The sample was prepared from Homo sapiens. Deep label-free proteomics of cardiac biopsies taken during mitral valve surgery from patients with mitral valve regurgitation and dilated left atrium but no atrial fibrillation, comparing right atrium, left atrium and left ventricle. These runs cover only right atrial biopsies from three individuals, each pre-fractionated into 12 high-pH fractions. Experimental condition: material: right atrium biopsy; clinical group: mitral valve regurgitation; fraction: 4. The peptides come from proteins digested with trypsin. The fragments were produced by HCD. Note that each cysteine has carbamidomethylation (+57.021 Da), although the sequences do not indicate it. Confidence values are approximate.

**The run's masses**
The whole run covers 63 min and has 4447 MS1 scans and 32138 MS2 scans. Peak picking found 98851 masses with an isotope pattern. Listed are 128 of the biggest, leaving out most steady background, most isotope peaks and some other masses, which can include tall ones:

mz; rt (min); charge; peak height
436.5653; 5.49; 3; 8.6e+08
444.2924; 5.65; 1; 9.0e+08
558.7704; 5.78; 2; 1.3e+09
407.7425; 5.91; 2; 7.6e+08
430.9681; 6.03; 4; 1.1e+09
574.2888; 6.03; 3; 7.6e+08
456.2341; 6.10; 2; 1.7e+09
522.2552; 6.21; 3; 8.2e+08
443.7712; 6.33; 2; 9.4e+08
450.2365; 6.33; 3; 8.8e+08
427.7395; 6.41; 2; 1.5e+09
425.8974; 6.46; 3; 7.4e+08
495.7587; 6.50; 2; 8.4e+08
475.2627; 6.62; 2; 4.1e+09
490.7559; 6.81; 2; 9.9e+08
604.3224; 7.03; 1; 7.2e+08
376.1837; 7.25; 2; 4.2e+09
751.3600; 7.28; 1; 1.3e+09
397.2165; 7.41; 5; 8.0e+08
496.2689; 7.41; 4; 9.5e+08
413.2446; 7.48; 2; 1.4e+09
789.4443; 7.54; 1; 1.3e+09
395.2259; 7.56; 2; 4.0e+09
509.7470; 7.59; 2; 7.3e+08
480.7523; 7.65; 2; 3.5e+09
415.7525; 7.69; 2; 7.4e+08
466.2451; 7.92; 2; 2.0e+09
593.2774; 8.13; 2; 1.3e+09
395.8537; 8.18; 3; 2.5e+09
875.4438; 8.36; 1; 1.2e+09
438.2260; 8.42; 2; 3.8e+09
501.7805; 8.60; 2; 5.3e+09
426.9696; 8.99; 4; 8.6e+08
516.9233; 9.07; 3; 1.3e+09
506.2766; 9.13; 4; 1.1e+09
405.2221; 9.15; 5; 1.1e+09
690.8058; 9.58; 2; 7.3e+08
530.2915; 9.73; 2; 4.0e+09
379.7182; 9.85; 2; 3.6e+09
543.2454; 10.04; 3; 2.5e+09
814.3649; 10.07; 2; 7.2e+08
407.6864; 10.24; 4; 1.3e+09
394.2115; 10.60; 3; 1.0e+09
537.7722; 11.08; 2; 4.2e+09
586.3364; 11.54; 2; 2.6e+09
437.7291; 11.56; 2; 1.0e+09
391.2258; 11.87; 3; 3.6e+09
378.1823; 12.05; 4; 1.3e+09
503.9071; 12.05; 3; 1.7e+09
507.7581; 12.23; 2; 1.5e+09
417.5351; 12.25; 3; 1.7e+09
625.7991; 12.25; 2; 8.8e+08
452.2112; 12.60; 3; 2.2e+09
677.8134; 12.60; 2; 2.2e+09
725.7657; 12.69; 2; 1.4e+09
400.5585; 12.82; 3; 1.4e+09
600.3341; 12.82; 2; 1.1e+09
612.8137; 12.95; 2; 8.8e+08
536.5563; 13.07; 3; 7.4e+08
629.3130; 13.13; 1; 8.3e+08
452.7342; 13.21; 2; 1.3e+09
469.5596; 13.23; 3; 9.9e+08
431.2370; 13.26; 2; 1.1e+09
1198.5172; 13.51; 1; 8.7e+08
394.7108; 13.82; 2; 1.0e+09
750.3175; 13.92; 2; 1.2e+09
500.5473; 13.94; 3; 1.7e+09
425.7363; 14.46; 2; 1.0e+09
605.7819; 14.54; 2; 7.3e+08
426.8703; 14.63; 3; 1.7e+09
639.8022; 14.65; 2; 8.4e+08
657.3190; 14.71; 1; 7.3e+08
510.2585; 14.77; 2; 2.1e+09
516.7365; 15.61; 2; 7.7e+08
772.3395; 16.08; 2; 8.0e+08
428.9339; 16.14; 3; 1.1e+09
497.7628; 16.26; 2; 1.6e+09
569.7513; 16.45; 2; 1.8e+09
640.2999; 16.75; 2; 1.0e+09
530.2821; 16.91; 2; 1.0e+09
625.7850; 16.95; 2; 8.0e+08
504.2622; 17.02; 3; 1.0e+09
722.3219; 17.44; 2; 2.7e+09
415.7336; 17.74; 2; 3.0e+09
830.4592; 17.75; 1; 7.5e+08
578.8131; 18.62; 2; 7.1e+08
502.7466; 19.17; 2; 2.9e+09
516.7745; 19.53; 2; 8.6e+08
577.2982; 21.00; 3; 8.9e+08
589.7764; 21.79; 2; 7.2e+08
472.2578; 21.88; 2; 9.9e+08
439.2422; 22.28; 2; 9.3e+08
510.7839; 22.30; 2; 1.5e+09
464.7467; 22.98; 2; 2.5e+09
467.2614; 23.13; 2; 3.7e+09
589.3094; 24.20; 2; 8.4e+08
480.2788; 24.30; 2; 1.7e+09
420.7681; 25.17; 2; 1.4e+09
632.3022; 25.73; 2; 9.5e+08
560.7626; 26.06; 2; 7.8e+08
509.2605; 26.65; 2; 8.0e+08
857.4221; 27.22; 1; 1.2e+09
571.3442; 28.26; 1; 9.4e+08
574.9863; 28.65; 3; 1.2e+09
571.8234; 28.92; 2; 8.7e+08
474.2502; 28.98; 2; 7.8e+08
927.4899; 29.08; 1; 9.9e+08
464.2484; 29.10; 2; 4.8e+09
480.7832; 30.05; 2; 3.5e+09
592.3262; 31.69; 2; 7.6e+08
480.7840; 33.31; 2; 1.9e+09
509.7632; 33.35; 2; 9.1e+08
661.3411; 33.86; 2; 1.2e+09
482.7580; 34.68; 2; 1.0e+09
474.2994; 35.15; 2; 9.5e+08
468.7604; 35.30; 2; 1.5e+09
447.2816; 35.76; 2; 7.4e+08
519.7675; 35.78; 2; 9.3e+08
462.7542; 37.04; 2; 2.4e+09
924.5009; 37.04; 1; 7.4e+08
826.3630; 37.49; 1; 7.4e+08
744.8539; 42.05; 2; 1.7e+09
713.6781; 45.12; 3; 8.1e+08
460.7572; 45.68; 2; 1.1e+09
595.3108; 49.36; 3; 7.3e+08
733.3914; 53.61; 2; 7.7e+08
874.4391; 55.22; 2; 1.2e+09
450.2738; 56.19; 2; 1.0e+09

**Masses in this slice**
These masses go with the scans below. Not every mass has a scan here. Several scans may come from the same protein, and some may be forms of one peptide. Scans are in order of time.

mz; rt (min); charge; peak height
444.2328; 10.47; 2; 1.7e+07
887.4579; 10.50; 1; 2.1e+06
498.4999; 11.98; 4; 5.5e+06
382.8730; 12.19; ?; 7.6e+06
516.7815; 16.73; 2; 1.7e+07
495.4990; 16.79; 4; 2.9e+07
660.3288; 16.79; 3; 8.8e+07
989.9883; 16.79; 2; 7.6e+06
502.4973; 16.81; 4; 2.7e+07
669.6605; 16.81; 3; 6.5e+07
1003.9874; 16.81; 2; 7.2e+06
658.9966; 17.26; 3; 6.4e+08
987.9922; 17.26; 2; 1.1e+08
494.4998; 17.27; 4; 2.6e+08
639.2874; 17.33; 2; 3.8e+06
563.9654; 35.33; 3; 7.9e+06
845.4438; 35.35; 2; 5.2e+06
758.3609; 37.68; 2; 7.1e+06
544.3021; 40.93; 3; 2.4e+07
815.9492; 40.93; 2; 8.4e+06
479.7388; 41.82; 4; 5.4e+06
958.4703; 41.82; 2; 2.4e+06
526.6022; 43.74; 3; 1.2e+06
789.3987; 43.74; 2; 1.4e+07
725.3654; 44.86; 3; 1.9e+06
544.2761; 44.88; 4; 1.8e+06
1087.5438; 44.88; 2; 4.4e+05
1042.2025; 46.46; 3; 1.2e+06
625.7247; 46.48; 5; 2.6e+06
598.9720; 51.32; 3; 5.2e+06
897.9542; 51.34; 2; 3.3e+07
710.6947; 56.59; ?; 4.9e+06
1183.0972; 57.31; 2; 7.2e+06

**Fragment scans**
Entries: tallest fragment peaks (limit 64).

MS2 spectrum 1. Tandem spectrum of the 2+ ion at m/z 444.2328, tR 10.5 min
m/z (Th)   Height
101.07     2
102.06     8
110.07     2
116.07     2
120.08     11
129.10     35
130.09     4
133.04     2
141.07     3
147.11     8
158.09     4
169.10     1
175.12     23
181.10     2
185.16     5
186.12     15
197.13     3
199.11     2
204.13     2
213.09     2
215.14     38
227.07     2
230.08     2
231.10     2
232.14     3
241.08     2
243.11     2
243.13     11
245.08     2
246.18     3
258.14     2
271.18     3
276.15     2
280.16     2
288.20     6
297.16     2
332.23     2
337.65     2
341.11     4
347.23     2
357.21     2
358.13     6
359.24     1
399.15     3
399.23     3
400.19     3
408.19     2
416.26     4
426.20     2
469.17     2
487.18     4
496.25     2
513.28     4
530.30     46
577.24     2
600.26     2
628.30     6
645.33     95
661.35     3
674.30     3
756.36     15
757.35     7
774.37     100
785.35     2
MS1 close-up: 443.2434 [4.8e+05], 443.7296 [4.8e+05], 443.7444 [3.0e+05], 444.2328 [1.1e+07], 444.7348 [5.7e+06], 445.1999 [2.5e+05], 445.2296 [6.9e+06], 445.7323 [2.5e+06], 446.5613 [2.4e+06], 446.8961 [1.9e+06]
Ions assigned:
175.12  y1+ +R
288.20  y2+ +I
416.26  y3+ +Q
530.30  y4+ +N
645.33  y5+ +D
774.37  y6+ +E
243.13  b2+ +IE
600.26  b5+ +DNQ
158.09  y1-NH3+
271.18  y2-NH3+
399.23  y3-NH3+
513.28  y4-NH3+
628.30  y5-NH3+
756.36  y6-H2O+
757.35  y6-NH3+
215.14  a2+
227.07  internal ED-H2O
230.08  internal DN
243.11  internal NQ
245.08  internal ED
358.13  internal DNQ
487.18  internal EDNQ
101.07  imm. Q
102.06  imm. E
Proposed sequence: IEDNQIR 99%
Source protein: Adipocyte enhancer-binding protein 1 (AEBP1, Q8IUX7)

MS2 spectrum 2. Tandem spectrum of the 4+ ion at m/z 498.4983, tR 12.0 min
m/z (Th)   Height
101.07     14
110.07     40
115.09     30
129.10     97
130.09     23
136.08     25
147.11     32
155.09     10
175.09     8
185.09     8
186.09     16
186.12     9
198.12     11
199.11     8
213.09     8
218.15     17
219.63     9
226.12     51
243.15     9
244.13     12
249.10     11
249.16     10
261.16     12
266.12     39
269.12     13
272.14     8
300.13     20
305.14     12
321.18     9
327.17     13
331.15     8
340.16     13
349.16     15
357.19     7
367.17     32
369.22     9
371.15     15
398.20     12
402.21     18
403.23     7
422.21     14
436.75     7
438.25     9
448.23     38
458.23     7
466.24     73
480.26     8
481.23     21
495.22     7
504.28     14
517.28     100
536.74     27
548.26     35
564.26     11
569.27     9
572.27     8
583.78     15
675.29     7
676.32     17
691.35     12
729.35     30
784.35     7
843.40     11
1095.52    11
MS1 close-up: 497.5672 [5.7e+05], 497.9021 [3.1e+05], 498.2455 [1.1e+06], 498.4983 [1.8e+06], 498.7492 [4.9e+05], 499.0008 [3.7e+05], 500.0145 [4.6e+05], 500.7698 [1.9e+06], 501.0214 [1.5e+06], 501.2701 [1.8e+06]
Ions assigned:
147.11  y1+ +K
218.15  y2+ +A
517.28  y4+ +PW[+15.9949]
729.35  y6+ +PD
843.40  y7+ +N
266.12  b2+ +HQ
367.17  b3+ +T
466.24  b4+ +V
691.35  b6+ +PQ
129.10  y1-H2O+
130.09  y1-NH3+
402.21  y3-H2O+
249.10  b2-NH3+
349.16  b3-H2O+
175.09  b3-H2O++
448.23  b4-H2O+
438.25  a4+
243.15  internal GGK
340.16  internal PQN
357.19  internal GGKN
101.07  imm. Q
110.07  imm. H
Proposed sequence: HQTVPQNTGGKNPDPW[+15.9949]AK 70%; HQTVPQNTGGKNPDP[+15.9949]WAK 5%; none of these 25%
Too few site-determining ions to place the modification firmly.
Source protein: Serotransferrin (TF, P02787), if the peptide is right

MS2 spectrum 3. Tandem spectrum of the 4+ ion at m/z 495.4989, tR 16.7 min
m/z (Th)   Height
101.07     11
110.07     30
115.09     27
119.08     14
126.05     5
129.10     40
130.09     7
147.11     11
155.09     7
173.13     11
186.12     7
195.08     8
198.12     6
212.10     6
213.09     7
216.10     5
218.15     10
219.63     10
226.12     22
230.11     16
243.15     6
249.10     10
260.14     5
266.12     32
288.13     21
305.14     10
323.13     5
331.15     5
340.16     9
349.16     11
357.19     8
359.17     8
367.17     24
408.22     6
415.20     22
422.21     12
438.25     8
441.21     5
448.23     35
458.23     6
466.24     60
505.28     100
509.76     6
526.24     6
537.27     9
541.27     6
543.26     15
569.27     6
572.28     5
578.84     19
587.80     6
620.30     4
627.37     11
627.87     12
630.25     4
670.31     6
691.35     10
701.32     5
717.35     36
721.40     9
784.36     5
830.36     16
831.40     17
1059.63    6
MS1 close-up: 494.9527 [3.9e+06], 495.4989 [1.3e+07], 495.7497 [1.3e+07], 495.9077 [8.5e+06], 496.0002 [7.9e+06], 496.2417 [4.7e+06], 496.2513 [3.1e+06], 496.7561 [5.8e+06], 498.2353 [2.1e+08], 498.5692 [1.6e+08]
Ions assigned:
147.11  y1+ +K
218.15  y2+ +A
408.22  y3+ +W[+3.9949]
505.28  y4+ +P
620.30  y5+ +D
717.35  y6+ +P
831.40  y7+ +N
537.27  y10++ +GGK
587.80  y11++ +T
266.12  b2+ +HQ
367.17  b3+ +T
466.24  b4+ +V
691.35  b6+ +PQ
129.10  y1-H2O+
130.09  y1-NH3+
249.10  b2-NH3+
349.16  b3-H2O+
448.23  b4-H2O+
438.25  a4+
186.12  internal GK
198.12  internal PQ-CO
212.10  internal NP
213.09  internal PD
216.10  internal NT
226.12  internal PQ
230.11  internal QT
243.15  internal KN
260.14  internal PW[+3.9949]-CO
288.13  internal PW[+3.9949]
340.16  internal PQN
357.19  internal GGKN
359.17  internal PW[+3.9949]A
441.21  internal PQNT
101.07  imm. Q
110.07  imm. H
Proposed sequence: HQTVPQNTGGKNPDPW[+3.9949]AK 90%
Source protein: Serotransferrin (TF, P02787)

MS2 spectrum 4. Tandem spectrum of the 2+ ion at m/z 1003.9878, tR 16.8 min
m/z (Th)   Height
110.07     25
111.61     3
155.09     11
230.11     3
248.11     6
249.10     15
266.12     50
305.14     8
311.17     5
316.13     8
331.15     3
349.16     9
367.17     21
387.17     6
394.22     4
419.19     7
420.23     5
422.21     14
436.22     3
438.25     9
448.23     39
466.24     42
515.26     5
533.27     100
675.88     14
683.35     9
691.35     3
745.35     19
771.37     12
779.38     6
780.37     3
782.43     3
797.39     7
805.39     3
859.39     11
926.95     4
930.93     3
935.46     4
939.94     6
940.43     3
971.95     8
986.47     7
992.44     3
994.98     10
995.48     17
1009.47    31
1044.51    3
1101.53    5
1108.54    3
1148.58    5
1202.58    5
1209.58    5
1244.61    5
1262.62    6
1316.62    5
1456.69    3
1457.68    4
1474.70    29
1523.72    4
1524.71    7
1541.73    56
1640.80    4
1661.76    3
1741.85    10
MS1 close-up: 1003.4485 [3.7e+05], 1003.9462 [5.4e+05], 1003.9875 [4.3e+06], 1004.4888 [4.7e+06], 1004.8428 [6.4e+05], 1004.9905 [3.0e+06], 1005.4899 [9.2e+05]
Relative to scan 3, this peptide measures about 27.99 Da heavier. The peaks in common include scan 3's b2+, b3+, b4+ and b6+. Shifted by that mass: scan 3's y3+ to 436.22, y4+ to 533.27, y6+ to 745.35, y7+ to 859.39.
Ions assigned:
436.22  y3+ +W[+31.9898]AK
533.27  y4+ +P
745.35  y6+ +PD
859.39  y7+ +N
1044.51  y9+ +GK
1101.53  y10+ +G
1202.58  y11+ +T
1316.62  y12+ +N
1541.73  y14+ +PQ
771.37  y14++
1640.80  y15+ +V
1741.85  y16+ +T
935.46  y17++ +Q
266.12  b2+ +HQ
367.17  b3+ +T
466.24  b4+ +V
691.35  b6+ +PQ
805.39  b7+ +N
1148.58  b11+
1262.62  b12+ +N
1474.70  b14+ +PD
930.93  b17++ +PW[+31.9898]A
419.19  y3-NH3+
515.26  y4-H2O+
1523.72  y14-H2O+
1524.71  y14-NH3+
926.95  y17-NH3++
248.11  b2-H2O+
249.10  b2-NH3+
349.16  b3-H2O+
448.23  b4-H2O+
1244.61  b12-H2O+
1456.69  b14-H2O+
1457.68  b14-NH3+
438.25  a4+
994.98  p-H2O++
995.48  p-NH3++
230.11  internal QT
316.13  internal PW[+31.9898]
387.17  internal PW[+31.9898]A
110.07  imm. H
Proposed sequence: HQTVPQNTGGKNPDPW[+31.9898]AK 90%
Source protein: Serotransferrin (TF, P02787)

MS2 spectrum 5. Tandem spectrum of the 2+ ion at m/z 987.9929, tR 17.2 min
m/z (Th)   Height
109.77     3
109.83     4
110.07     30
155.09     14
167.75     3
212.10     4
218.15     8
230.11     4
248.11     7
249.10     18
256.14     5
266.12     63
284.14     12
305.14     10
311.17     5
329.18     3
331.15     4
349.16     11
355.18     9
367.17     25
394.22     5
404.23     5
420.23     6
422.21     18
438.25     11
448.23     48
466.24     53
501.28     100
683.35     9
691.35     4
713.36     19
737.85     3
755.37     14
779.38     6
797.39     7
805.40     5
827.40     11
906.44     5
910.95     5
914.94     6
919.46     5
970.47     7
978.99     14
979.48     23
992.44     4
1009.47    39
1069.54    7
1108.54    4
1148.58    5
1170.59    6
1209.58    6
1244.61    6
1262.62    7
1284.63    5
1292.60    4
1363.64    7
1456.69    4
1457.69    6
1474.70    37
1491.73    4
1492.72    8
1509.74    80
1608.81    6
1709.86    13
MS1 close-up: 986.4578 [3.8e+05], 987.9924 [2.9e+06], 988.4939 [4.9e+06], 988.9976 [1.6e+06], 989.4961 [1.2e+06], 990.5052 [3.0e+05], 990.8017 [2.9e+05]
Against scan 3, the neutral mass is about 4.00 Da lighter. Recurring here: scan 3's b2+, b3+, b4+, b6+ and y2+. Moved by the same mass: that scan's y3+ to 404.23, y4+ to 501.28, y6+ to 713.36, y7+ to 827.40.
Ions assigned:
218.15  y2+ +AK
404.23  y3+ +W
501.28  y4+ +P
713.36  y6+ +PD
827.40  y7+ +N
1069.54  y10+ +GGK
1170.59  y11+ +T
1284.63  y12+ +N
1509.74  y14+ +PQ
755.37  y14++
1608.81  y15+ +V
1709.86  y16+ +T
919.46  y17++ +Q
266.12  b2+ +HQ
367.17  b3+ +T
466.24  b4+ +V
691.35  b6+ +PQ
805.40  b7+ +N
906.44  b8+ +T
1148.58  b11+ +GGK
1262.62  b12+ +N
1474.70  b14+ +PD
737.85  b14++
914.94  b17++ +PWA
1491.73  y14-H2O+
1492.72  y14-NH3+
910.95  y17-NH3++
248.11  b2-H2O+
249.10  b2-NH3+
349.16  b3-H2O+
448.23  b4-H2O+
1244.61  b12-H2O+
1456.69  b14-H2O+
1457.69  b14-NH3+
438.25  a4+
978.99  p-H2O++
979.48  p-NH3++
212.10  internal NP
230.11  internal QT
256.14  internal PW-CO
284.14  internal PW
311.17  internal QTV-H2O
329.18  internal QTV
355.18  internal PWA
110.07  imm. H
Proposed sequence: HQTVPQNTGGKNPDPWAK 99%
Source protein: Serotransferrin (TF, P02787)

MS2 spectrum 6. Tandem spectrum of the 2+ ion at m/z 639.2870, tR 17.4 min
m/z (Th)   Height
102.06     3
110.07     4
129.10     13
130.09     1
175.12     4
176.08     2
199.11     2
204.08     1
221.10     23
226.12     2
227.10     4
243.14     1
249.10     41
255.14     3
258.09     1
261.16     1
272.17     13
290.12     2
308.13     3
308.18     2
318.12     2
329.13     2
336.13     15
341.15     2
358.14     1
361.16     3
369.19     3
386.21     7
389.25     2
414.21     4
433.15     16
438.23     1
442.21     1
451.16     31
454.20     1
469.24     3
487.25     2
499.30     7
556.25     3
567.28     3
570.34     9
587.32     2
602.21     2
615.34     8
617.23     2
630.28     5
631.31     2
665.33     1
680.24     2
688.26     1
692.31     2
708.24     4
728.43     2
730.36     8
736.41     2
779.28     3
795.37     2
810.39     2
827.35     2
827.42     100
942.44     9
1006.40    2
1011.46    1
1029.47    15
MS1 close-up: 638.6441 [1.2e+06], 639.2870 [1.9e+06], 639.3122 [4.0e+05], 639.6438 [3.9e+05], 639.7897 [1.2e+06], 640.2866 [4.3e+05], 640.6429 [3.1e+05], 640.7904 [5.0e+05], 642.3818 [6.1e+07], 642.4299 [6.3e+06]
Ions assigned:
175.12  y1+ +R
272.17  y2+ +P
386.21  y3+ +N
499.30  y4+ +L
570.34  y5+ +A
730.36  y6+ +C
827.42  y7+ +P
414.21  y7++
942.44  y8+ +D
1029.47  y9+ +S
249.10  b2+ +[-17.0265]-QH
336.13  b3+ +S
451.16  b4+ +D
708.24  b6+ +PC
779.28  b7+ +A
1006.40  b9+ +LN
255.14  y2-NH3+
369.19  y3-NH3+
810.39  y7-NH3+
1011.46  y9-H2O+
318.12  b3-H2O+
433.15  b4-H2O+
221.10  a2+
308.13  a3+
680.24  a6+
630.28  p-H2O++
258.09  internal PC
329.13  internal PCA
442.21  internal PCAL
556.25  internal PCALN
110.07  imm. H
Proposed sequence: [-17.0265]-QHSDPCALNPR 99%
Source protein: von Willebrand factor (VWF, P04275)

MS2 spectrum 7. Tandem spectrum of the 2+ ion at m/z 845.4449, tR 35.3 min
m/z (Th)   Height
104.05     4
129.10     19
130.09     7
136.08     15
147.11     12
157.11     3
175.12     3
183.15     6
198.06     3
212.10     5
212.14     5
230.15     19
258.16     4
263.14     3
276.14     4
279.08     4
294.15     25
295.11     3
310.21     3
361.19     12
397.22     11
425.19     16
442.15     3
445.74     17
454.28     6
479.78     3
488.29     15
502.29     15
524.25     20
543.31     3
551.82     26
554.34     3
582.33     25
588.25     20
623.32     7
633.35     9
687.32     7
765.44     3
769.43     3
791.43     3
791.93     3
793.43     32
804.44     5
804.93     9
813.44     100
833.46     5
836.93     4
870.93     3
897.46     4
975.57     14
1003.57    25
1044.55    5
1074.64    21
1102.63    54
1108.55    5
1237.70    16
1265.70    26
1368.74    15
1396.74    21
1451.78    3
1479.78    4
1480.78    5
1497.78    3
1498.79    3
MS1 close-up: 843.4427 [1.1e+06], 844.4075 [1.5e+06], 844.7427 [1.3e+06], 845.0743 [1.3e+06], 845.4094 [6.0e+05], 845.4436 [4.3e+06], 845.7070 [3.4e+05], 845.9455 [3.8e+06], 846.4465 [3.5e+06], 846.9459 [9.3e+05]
Ions assigned:
147.11  y1+ +K
294.15  y2+ +M[+15.9949]
425.19  y3+ +M
588.25  y4+ +Y
687.32  y5+ +V
897.46  y7+ +PI
1108.55  y9+ +PN
258.16  b2+ +RT
454.28  b4+ +PV
582.33  b5+ +Q
793.43  b7+ +PN
397.22  b7++
445.74  b8++ +P
1003.57  b9+ +I
502.29  b9++
1102.63  b10+ +V
551.82  b10++
1265.70  b11+ +Y
633.35  b11++
1396.74  b12+ +M
129.10  y1-H2O+
130.09  y1-NH3+
230.15  y2-CH4SO+
276.14  y2-H2O+
361.19  y3-CH4SO+
524.25  y4-CH4SO+
623.32  y5-CH4SO+
833.46  y7-CH4SO+
1044.55  y9-CH4SO+
543.31  b10-NH3++
1479.78  b13-CH4SO+
554.34  a5+
765.44  a7+
975.57  a9+
1074.64  a10+
1237.70  a11+
1368.74  a12+
813.44  p-CH4SO++
836.93  p-NH3++
212.10  internal PN
263.14  internal VY
279.08  internal MM[+15.9949]
295.11  internal YM
310.21  internal PIV
442.15  internal YMM[+15.9949]
104.05  imm. M
136.08  imm. Y
1480.78  b13-CH4SO+ M+1
Proposed sequence: RTPVQPNPIVYMM[+15.9949]K 99%
Source protein: NADH dehydrogenase [ubiquinone] 1 beta subcomplex subunit 10 (NDUFB10, O96000)

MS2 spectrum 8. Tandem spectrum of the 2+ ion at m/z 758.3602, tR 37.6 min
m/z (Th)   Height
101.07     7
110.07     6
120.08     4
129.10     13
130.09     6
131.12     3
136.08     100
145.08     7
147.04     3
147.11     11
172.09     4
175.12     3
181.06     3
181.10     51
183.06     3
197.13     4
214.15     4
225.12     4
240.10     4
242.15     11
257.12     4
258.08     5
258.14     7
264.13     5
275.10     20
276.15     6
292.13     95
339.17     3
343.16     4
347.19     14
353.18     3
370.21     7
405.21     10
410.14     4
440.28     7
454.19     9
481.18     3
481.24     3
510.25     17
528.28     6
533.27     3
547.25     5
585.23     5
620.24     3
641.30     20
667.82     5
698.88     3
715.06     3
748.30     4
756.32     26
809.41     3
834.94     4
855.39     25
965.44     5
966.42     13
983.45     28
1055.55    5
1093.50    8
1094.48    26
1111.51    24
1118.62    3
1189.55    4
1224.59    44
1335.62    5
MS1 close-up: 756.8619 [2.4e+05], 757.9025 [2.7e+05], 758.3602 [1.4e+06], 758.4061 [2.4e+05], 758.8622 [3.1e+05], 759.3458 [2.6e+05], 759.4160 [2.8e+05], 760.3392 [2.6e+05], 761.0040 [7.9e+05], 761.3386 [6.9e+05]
Ions assigned:
147.11  y1+ +K
276.15  y2+ +E
347.19  y3+ +A
510.25  y4+ +Y
641.30  y5+ +M
756.32  y6+ +D
855.39  y7+ +V
983.45  y8+ +Q
1111.51  y9+ +Q
1224.59  y10+ +I
292.13  b2+ +YQ
405.21  b3+ +I
533.27  b4+ +Q
129.10  y1-H2O+
130.09  y1-NH3+
258.14  y2-H2O+
965.44  y8-H2O+
966.42  y8-NH3+
1093.50  y9-H2O+
1094.48  y9-NH3+
547.25  y9-H2O++
1335.62  y11-NH3+
667.82  y11-H2O++
275.10  b2-NH3+
264.13  a2+
214.15  internal QI-CO
242.15  internal QI
257.12  internal QQ
343.16  internal QVD
370.21  internal QIQ
410.14  internal DMY
481.18  internal DMYA
101.07  imm. Q
136.08  imm. Y
Proposed sequence: YQIQQVDMYAEK 99%
Source protein: Coiled-coil domain-containing protein 141 (CCDC141, Q6ZP82)

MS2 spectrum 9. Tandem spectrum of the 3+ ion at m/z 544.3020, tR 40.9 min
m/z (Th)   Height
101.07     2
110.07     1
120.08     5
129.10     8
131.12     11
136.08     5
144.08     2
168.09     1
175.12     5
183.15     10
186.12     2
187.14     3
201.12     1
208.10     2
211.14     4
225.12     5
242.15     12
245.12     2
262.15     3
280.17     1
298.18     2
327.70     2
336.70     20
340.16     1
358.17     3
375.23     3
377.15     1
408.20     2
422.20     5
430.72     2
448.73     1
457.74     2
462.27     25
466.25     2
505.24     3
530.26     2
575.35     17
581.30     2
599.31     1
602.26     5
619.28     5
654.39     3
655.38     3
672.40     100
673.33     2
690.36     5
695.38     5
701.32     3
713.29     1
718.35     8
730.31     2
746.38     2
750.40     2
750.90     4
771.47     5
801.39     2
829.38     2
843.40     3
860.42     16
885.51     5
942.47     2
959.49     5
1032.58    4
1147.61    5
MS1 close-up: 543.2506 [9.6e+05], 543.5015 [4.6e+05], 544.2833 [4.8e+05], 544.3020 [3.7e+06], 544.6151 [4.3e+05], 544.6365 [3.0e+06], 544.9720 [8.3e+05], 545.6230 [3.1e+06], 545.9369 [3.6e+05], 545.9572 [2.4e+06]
Ions assigned:
175.12  y1+ +R
262.15  y2+ +S
375.23  y3+ +I
462.27  y4+ +S
575.35  y5+ +L
672.40  y6+ +P
336.70  y6++
771.47  y7+ +V
885.51  y8+ +N
1032.58  y9+ +F
1147.61  y10+ +D
695.38  y13++ +GGK
242.15  b2+ +LQ
599.31  b6+
746.38  b7+ +F
860.42  b8+ +N
430.72  b8++
959.49  b9+ +V
245.12  y2-NH3+
654.39  y6-H2O+
655.38  y6-NH3+
327.70  y6-H2O++
750.40  y14-H2O++
750.90  y14-NH3++
225.12  b2-NH3+
581.30  b6-H2O+
843.40  b8-NH3+
422.20  b8-NH3++
942.47  b9-NH3+
183.15  internal PL-CO
186.12  internal GK
201.12  internal LS
211.14  internal PL
280.17  internal PLS-H2O
298.18  internal PLS
358.17  internal GGKD
377.15  internal DFN
505.24  internal KDFN
101.07  imm. Q
120.08  imm. F
Proposed sequence: LQGGKDFNVPLSISR 99%
Source protein: PDZ and LIM domain protein 7 (PDLIM7, Q9NR12)

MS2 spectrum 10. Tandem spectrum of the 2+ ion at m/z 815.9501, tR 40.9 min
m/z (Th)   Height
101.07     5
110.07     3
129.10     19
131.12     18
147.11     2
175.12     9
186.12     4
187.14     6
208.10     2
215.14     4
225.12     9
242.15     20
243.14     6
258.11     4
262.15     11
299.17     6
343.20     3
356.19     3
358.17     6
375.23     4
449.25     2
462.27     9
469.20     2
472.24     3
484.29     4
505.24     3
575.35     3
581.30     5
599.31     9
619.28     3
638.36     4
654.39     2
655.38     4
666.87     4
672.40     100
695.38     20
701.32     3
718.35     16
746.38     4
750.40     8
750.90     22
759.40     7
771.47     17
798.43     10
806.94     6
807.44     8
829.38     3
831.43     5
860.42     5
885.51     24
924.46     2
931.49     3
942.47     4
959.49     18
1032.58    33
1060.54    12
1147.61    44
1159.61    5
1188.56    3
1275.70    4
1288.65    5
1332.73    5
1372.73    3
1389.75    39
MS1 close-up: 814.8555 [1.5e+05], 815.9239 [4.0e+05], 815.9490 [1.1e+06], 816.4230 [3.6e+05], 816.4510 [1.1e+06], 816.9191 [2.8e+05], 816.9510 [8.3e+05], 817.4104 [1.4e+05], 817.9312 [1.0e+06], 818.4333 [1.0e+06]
Same neutral mass as scan 9, at another charge and at about the same time. Recurring here: scan 9's y4+, y5+, y6+, y7+, y8+, y9+, y10+ and y13++.
Ions assigned:
175.12  y1+ +R
262.15  y2+ +S
375.23  y3+ +I
462.27  y4+ +S
575.35  y5+ +L
672.40  y6+ +P
771.47  y7+ +V
885.51  y8+ +N
1032.58  y9+ +F
1147.61  y10+ +D
1275.70  y11+ +K
638.36  y11++
1332.73  y12+ +G
666.87  y12++
1389.75  y13+ +G
695.38  y13++
759.40  y14++ +Q
242.15  b2+ +LQ
299.17  b3+ +G
356.19  b4+ +G
484.29  b5+ +K
599.31  b6+ +D
746.38  b7+ +F
860.42  b8+ +N
959.49  b9+ +V
654.39  y6-H2O+
655.38  y6-NH3+
750.40  y14-H2O++
750.90  y14-NH3++
225.12  b2-NH3+
581.30  b6-H2O+
942.47  b9-NH3+
931.49  a9+
806.94  p-H2O++
807.44  p-NH3++
186.12  internal GK
243.14  internal GGK
358.17  internal GGKD
505.24  internal KDFN
101.07  imm. Q
Proposed sequence: LQGGKDFNVPLSISR 99%
Source protein: PDZ and LIM domain protein 7 (PDLIM7, Q9NR12)
Probable second peptide in the scan: TLQEVTQLSQEAQR [z=2] - b2+ 215.14, b3+ 343.20, b4+ 472.24, y6+ 718.35, y7+ 831.43, y9+ 1060.54, y10+ 1159.61, y11+ 1288.65

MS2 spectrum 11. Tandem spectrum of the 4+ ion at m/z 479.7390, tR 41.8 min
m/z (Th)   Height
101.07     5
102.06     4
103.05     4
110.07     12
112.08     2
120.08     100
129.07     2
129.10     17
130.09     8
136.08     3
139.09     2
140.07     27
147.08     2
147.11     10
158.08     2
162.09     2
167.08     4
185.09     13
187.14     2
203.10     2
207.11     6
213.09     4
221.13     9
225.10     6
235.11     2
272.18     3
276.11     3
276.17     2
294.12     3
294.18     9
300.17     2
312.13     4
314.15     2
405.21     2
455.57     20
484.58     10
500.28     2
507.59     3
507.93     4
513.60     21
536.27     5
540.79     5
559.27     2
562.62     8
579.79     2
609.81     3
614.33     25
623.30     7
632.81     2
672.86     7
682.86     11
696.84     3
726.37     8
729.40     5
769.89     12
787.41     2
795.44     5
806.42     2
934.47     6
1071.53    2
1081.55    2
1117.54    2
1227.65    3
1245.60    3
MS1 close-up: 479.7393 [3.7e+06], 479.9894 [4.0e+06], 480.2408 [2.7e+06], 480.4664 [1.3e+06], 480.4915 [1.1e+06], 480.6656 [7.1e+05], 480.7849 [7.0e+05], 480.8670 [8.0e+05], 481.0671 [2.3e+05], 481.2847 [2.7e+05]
Ions assigned:
147.11  y1+ +K
294.18  y2+ +F
795.44  y6+
540.79  y8++ +ER
1227.65  y9+ +F
614.33  y9++
682.86  y10++ +H
455.57  y10+++
726.37  y11++ +S
484.58  y11+++
769.89  y12++ +S
513.60  y12+++
562.62  y13+++ +F
129.10  y1-H2O+
130.09  y1-NH3+
276.17  y2-H2O+
405.21  y3-NH3+
213.09  b2-H2O+
102.06  a1+
203.10  a2+
207.11  internal FS-CO
225.10  internal SH
235.11  internal FS
294.12  internal SSH-H2O
312.13  internal SSH
101.07  imm. Q
110.07  imm. H
120.08  imm. F
136.08  imm. Y
Proposed sequence: ETFSSHFERPYLQFK 99%
Source protein: Coiled-coil domain-containing protein 141 (CCDC141, Q6ZP82)

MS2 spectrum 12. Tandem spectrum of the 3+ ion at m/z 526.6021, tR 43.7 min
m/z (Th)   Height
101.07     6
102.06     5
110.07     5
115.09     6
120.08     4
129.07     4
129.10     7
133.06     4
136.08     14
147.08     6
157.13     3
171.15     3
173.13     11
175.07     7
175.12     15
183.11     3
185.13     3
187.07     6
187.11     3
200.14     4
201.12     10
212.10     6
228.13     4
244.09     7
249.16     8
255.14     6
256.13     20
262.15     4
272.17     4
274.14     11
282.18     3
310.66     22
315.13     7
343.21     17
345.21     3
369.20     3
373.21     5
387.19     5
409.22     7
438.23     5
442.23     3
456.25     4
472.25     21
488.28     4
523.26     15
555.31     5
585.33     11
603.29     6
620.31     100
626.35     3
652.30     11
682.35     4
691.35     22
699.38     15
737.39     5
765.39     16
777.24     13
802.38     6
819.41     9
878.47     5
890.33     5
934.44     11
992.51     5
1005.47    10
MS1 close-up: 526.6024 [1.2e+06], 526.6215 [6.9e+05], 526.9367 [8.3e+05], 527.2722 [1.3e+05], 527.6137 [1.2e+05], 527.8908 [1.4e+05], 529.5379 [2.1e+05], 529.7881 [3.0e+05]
Ions assigned:
175.12  y1+ +R
262.15  y2+ +S
409.22  y3+ +F
523.26  y4+ +N
620.31  y5+ +P
310.66  y5++
691.35  y6+ +A
819.41  y7+ +Q
934.44  y8+ +D
1005.47  y9+ +A
175.07  b2+ +SS
274.14  b3+ +V
373.21  b4+ +V
802.38  y7-NH3+
256.13  b3-H2O+
442.23  b5-H2O+
555.31  b6-H2O+
626.35  b7-H2O+
147.08  a2+
345.21  a4+
157.13  internal LA-CO
173.13  internal SL-CO
183.11  internal SL-H2O
185.13  internal LA
187.07  internal AD
187.11  internal SV
201.12  internal SL
212.10  internal PN
244.09  internal DQ
315.13  internal ADQ
387.19  internal SLAD
101.07  imm. Q
120.08  imm. F
Proposed sequence: SSVVSLADQAPNFSR 99%
Source protein: Coiled-coil domain-containing protein 141 (CCDC141, Q6ZP82)
Probable second peptide in the scan: AALSHDGILNLEAPR [z=3] - y2+ 272.17, y3+ 343.21, y4+ 472.25, y5+ 585.33, b7+ 652.30, y6+ 699.38, b8+ 765.39, b9+ 878.47, b10+ 992.51

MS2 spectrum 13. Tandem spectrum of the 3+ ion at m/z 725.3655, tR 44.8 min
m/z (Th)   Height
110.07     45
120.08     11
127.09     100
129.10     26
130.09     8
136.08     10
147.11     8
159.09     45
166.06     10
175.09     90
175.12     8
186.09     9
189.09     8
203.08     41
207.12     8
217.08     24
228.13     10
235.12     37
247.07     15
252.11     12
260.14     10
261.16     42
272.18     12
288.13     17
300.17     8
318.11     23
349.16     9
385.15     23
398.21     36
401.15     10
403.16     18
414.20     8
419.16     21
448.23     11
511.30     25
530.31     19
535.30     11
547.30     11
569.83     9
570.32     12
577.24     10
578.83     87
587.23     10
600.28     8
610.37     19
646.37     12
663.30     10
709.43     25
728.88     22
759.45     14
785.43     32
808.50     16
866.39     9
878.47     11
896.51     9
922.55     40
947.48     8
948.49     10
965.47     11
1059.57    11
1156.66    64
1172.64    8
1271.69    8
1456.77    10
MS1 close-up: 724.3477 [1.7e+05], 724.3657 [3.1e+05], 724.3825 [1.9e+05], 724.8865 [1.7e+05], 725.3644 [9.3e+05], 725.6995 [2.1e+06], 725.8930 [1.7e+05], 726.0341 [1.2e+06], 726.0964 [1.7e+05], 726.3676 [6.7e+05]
Ions assigned:
147.11  y1+ +K
261.16  y2+ +N
398.21  y3+ +H
511.30  y4+ +L
610.37  y5+ +V
709.43  y6+ +V
808.50  y7+ +V
922.55  y8+ +N
530.31  y9++ +H
1156.66  y10+ +P
578.83  y10++
1271.69  y11+ +D
1456.77  y13+ +NA
728.88  y13++
785.43  y14++ +L
878.47  y15++ +W
203.08  b2+ +AM
318.11  b3+ +D
419.16  b4+ +T
129.10  y1-H2O+
130.09  y1-NH3+
570.32  y10-NH3++
401.15  b4-H2O+
587.23  b5-H2O+
175.09  a2+
186.09  internal NA
189.09  internal DT-CO
207.12  internal PH-CO
217.08  internal DT
228.13  internal LN
235.12  internal PH
247.07  internal MD
252.11  internal HN
260.14  internal TW-CO
272.18  internal WL-CO
288.13  internal TW
300.17  internal WL
349.16  internal PHN
385.15  internal DTW-H2O
403.16  internal DTW
414.20  internal LNAD
448.23  internal PHNV
547.30  internal PHNVV
646.37  internal PHNVVV
110.07  imm. H
159.09  imm. W
Proposed sequence: AMDTWLNADPHNVVVLHNK 99%
Source protein: Tensin-1 (TNS1, Q9HBL0)

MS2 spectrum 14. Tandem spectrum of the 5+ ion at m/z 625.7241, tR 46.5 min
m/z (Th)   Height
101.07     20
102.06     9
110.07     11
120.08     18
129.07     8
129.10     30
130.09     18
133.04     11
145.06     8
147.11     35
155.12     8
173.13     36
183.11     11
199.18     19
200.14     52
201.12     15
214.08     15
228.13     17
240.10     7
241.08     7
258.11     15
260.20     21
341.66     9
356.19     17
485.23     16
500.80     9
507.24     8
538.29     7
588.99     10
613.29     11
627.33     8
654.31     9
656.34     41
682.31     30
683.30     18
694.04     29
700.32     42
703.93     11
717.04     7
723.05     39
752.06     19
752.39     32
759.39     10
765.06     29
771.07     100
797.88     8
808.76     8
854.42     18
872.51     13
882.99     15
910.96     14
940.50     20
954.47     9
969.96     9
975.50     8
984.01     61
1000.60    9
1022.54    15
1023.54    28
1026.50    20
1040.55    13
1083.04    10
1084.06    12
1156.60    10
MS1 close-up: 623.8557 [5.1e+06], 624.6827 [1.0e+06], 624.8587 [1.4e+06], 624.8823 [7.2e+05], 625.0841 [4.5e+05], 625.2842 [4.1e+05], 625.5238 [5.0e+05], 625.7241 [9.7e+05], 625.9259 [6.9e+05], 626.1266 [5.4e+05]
Ions assigned:
147.11  y1+ +K
260.20  y2+ +I
872.51  y7+
1000.60  y8+ +K
500.80  y8++
703.93  y11++ +RIH
882.99  y14++ +NED
588.99  y14+++
940.50  y15++ +D
627.33  y15+++
984.01  y16++ +S
656.34  y16+++
1040.55  y17++ +L
694.04  y17+++
1084.06  y18++ +S
723.05  y18+++
752.06  y19+++ +S
771.07  y20+++ +G
808.76  y21+++ +L
228.13  b2+ +NL
356.19  b3+ +Q
485.23  b4+ +E
613.29  b5+ +Q
700.32  b6+ +S
129.10  y1-H2O+
130.09  y1-NH3+
975.50  y16-NH3++
682.31  b6-H2O+
683.30  b6-NH3+
200.14  a2+
145.06  internal GS
173.13  internal SL-CO
183.11  internal SL-H2O
201.12  internal SL
240.10  internal QE-H2O
258.11  internal QE
101.07  imm. Q
102.06  imm. E
110.07  imm. H
752.39  y19+++ M+1
Proposed sequence: NLQEQSLGSSLSDNEDRIHKQEELIIK via the M+1 peak 99%
Source protein: Coiled-coil domain-containing protein 141 (CCDC141, Q6ZP82)

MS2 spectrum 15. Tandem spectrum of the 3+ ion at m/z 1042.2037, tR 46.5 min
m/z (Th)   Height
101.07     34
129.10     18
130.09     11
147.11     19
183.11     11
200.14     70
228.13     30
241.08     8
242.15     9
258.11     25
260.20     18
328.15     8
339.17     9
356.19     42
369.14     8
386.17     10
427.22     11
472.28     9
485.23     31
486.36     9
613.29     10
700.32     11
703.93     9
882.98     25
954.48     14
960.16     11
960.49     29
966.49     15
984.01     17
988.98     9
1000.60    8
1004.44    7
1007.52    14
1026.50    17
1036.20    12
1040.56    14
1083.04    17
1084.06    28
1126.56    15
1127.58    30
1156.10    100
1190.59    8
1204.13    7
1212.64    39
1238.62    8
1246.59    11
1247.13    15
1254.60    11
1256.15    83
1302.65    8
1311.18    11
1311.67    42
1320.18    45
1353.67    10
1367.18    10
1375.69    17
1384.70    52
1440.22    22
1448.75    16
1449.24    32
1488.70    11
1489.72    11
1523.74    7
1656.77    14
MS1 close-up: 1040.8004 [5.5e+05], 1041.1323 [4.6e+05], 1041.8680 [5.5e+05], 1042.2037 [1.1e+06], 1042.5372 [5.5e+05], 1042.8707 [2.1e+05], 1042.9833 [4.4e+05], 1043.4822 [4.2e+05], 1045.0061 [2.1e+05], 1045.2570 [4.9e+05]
Ions assigned:
147.11  y1+ +K
260.20  y2+ +I
486.36  y4+ +LI
1000.60  y8+
703.93  y11++ +RIH
882.98  y14++ +NED
984.01  y16++ +SD
1040.56  y17++ +L
1084.06  y18++ +S
1127.58  y19++ +S
1156.10  y20++ +G
1212.64  y21++ +L
1256.15  y22++ +S
1320.18  y23++ +Q
1384.70  y24++ +E
1448.75  y25++ +Q
228.13  b2+ +NL
356.19  b3+ +Q
485.23  b4+ +E
613.29  b5+ +Q
700.32  b6+ +S
1190.59  b21++
129.10  y1-H2O+
130.09  y1-NH3+
1204.13  y21-NH3++
1311.18  y23-H2O++
1311.67  y23-NH3++
1375.69  y24-H2O++
1440.22  y25-NH3++
339.17  b3-NH3+
1246.59  b22-NH3++
200.14  a2+
1036.20  p-NH3+++
242.15  internal LQ
258.11  internal QE
386.17  internal QEQ
101.07  imm. Q
1449.24  y25++ M+1
Proposed sequence: NLQEQSLGSSLSDNEDRIHKQEELIIK via the M+1 peak 99%
Source protein: Coiled-coil domain-containing protein 141 (CCDC141, Q6ZP82)

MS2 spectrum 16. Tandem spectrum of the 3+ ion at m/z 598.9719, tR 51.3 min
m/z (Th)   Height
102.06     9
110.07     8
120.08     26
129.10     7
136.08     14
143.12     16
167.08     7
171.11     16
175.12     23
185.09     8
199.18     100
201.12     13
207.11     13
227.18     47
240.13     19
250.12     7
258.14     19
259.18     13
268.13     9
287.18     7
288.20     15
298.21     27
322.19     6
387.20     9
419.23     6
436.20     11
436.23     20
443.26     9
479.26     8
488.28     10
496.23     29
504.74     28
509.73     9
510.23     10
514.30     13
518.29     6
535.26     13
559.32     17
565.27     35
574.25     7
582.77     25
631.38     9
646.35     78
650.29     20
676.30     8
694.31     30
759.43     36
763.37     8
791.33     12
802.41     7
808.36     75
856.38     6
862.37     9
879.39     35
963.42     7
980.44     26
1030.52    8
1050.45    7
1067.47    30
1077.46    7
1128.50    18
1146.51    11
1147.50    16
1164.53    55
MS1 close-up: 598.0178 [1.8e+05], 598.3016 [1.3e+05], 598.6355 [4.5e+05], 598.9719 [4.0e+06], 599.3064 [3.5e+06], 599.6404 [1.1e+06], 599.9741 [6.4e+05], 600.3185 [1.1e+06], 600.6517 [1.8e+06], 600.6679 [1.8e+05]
Ions assigned:
175.12  y1+ +R
322.19  y2+ +F
436.23  y3+ +N
565.27  y4+ +E
694.31  y5+ +E
808.36  y6+ +N
879.39  y7+ +A
980.44  y8+ +T
1067.47  y9+ +S
1164.53  y10+ +P
582.77  y10++
227.18  b2+ +II
298.21  b3+ +A
631.38  b6+ +VSF
676.30  y5-H2O+
791.33  y6-NH3+
862.37  y7-NH3+
963.42  y8-NH3+
1050.45  y9-NH3+
1146.51  y10-H2O+
1147.50  y10-NH3+
574.25  y10-NH3++
199.18  a2+
143.12  internal AV-CO
167.08  internal PS-H2O
171.11  internal AV
185.09  internal PS
240.13  internal AVS-H2O
258.14  internal AVS
102.06  imm. E
120.08  imm. F
Proposed sequence: IIAVSFPSTANEENFR 99%
Source protein: Tensin-1 (TNS1, Q9HBL0)

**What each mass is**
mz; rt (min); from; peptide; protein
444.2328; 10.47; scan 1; IEDNQIR; AEBP1
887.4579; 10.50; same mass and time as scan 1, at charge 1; IEDNQIR; AEBP1
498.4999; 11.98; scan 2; HQTVPQNTGGKNPDPW[+15.9949]AK (uncertain); TF, if the peptide is right
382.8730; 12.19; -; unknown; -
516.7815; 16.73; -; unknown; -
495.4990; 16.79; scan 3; HQTVPQNTGGKNPDPW[+3.9949]AK; TF
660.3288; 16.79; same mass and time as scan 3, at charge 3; HQTVPQNTGGKNPDPW[+3.9949]AK; TF
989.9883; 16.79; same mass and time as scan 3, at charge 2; HQTVPQNTGGKNPDPW[+3.9949]AK; TF
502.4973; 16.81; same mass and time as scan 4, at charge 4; HQTVPQNTGGKNPDPW[+31.9898]AK; TF
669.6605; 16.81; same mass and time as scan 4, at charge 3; HQTVPQNTGGKNPDPW[+31.9898]AK; TF
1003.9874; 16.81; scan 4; HQTVPQNTGGKNPDPW[+31.9898]AK; TF
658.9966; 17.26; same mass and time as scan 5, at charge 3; HQTVPQNTGGKNPDPWAK; TF
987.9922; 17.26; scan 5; HQTVPQNTGGKNPDPWAK; TF
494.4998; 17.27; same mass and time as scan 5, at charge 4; HQTVPQNTGGKNPDPWAK; TF
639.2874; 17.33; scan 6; [-17.0265]-QHSDPCALNPR; VWF
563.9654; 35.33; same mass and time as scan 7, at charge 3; RTPVQPNPIVYMM[+15.9949]K; NDUFB10
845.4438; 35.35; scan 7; RTPVQPNPIVYMM[+15.9949]K; NDUFB10
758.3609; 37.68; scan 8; YQIQQVDMYAEK; CCDC141
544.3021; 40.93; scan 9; LQGGKDFNVPLSISR; PDLIM7
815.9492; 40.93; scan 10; LQGGKDFNVPLSISR; PDLIM7
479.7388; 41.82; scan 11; ETFSSHFERPYLQFK; CCDC141
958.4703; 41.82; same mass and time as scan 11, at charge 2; ETFSSHFERPYLQFK; CCDC141
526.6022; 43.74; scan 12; SSVVSLADQAPNFSR; CCDC141
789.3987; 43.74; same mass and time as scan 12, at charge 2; SSVVSLADQAPNFSR; CCDC141
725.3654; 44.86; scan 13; AMDTWLNADPHNVVVLHNK; TNS1
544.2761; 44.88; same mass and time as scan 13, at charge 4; AMDTWLNADPHNVVVLHNK; TNS1
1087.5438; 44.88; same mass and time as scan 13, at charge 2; AMDTWLNADPHNVVVLHNK; TNS1
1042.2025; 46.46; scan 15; NLQEQSLGSSLSDNEDRIHKQEELIIK via the M+1 peak; CCDC141
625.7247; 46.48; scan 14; NLQEQSLGSSLSDNEDRIHKQEELIIK via the M+1 peak; CCDC141
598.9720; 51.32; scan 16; IIAVSFPSTANEENFR; TNS1
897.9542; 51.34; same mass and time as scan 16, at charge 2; IIAVSFPSTANEENFR; TNS1
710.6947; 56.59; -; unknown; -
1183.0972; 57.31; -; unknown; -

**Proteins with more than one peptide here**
- Scans 8, 11, 12, 14 and 15: 4 peptides of Coiled-coil domain-containing protein 141 (CCDC141, Q6ZP82). These scans cover residues 271-297, 942-953, 1281-1295 and 1399-1413 of its 1530 residues.
- Scans 13 and 16: 2 peptides of Tensin-1 (TNS1, Q9HBL0). These scans cover residues 147-162 and 221-239 of its 1839 residues.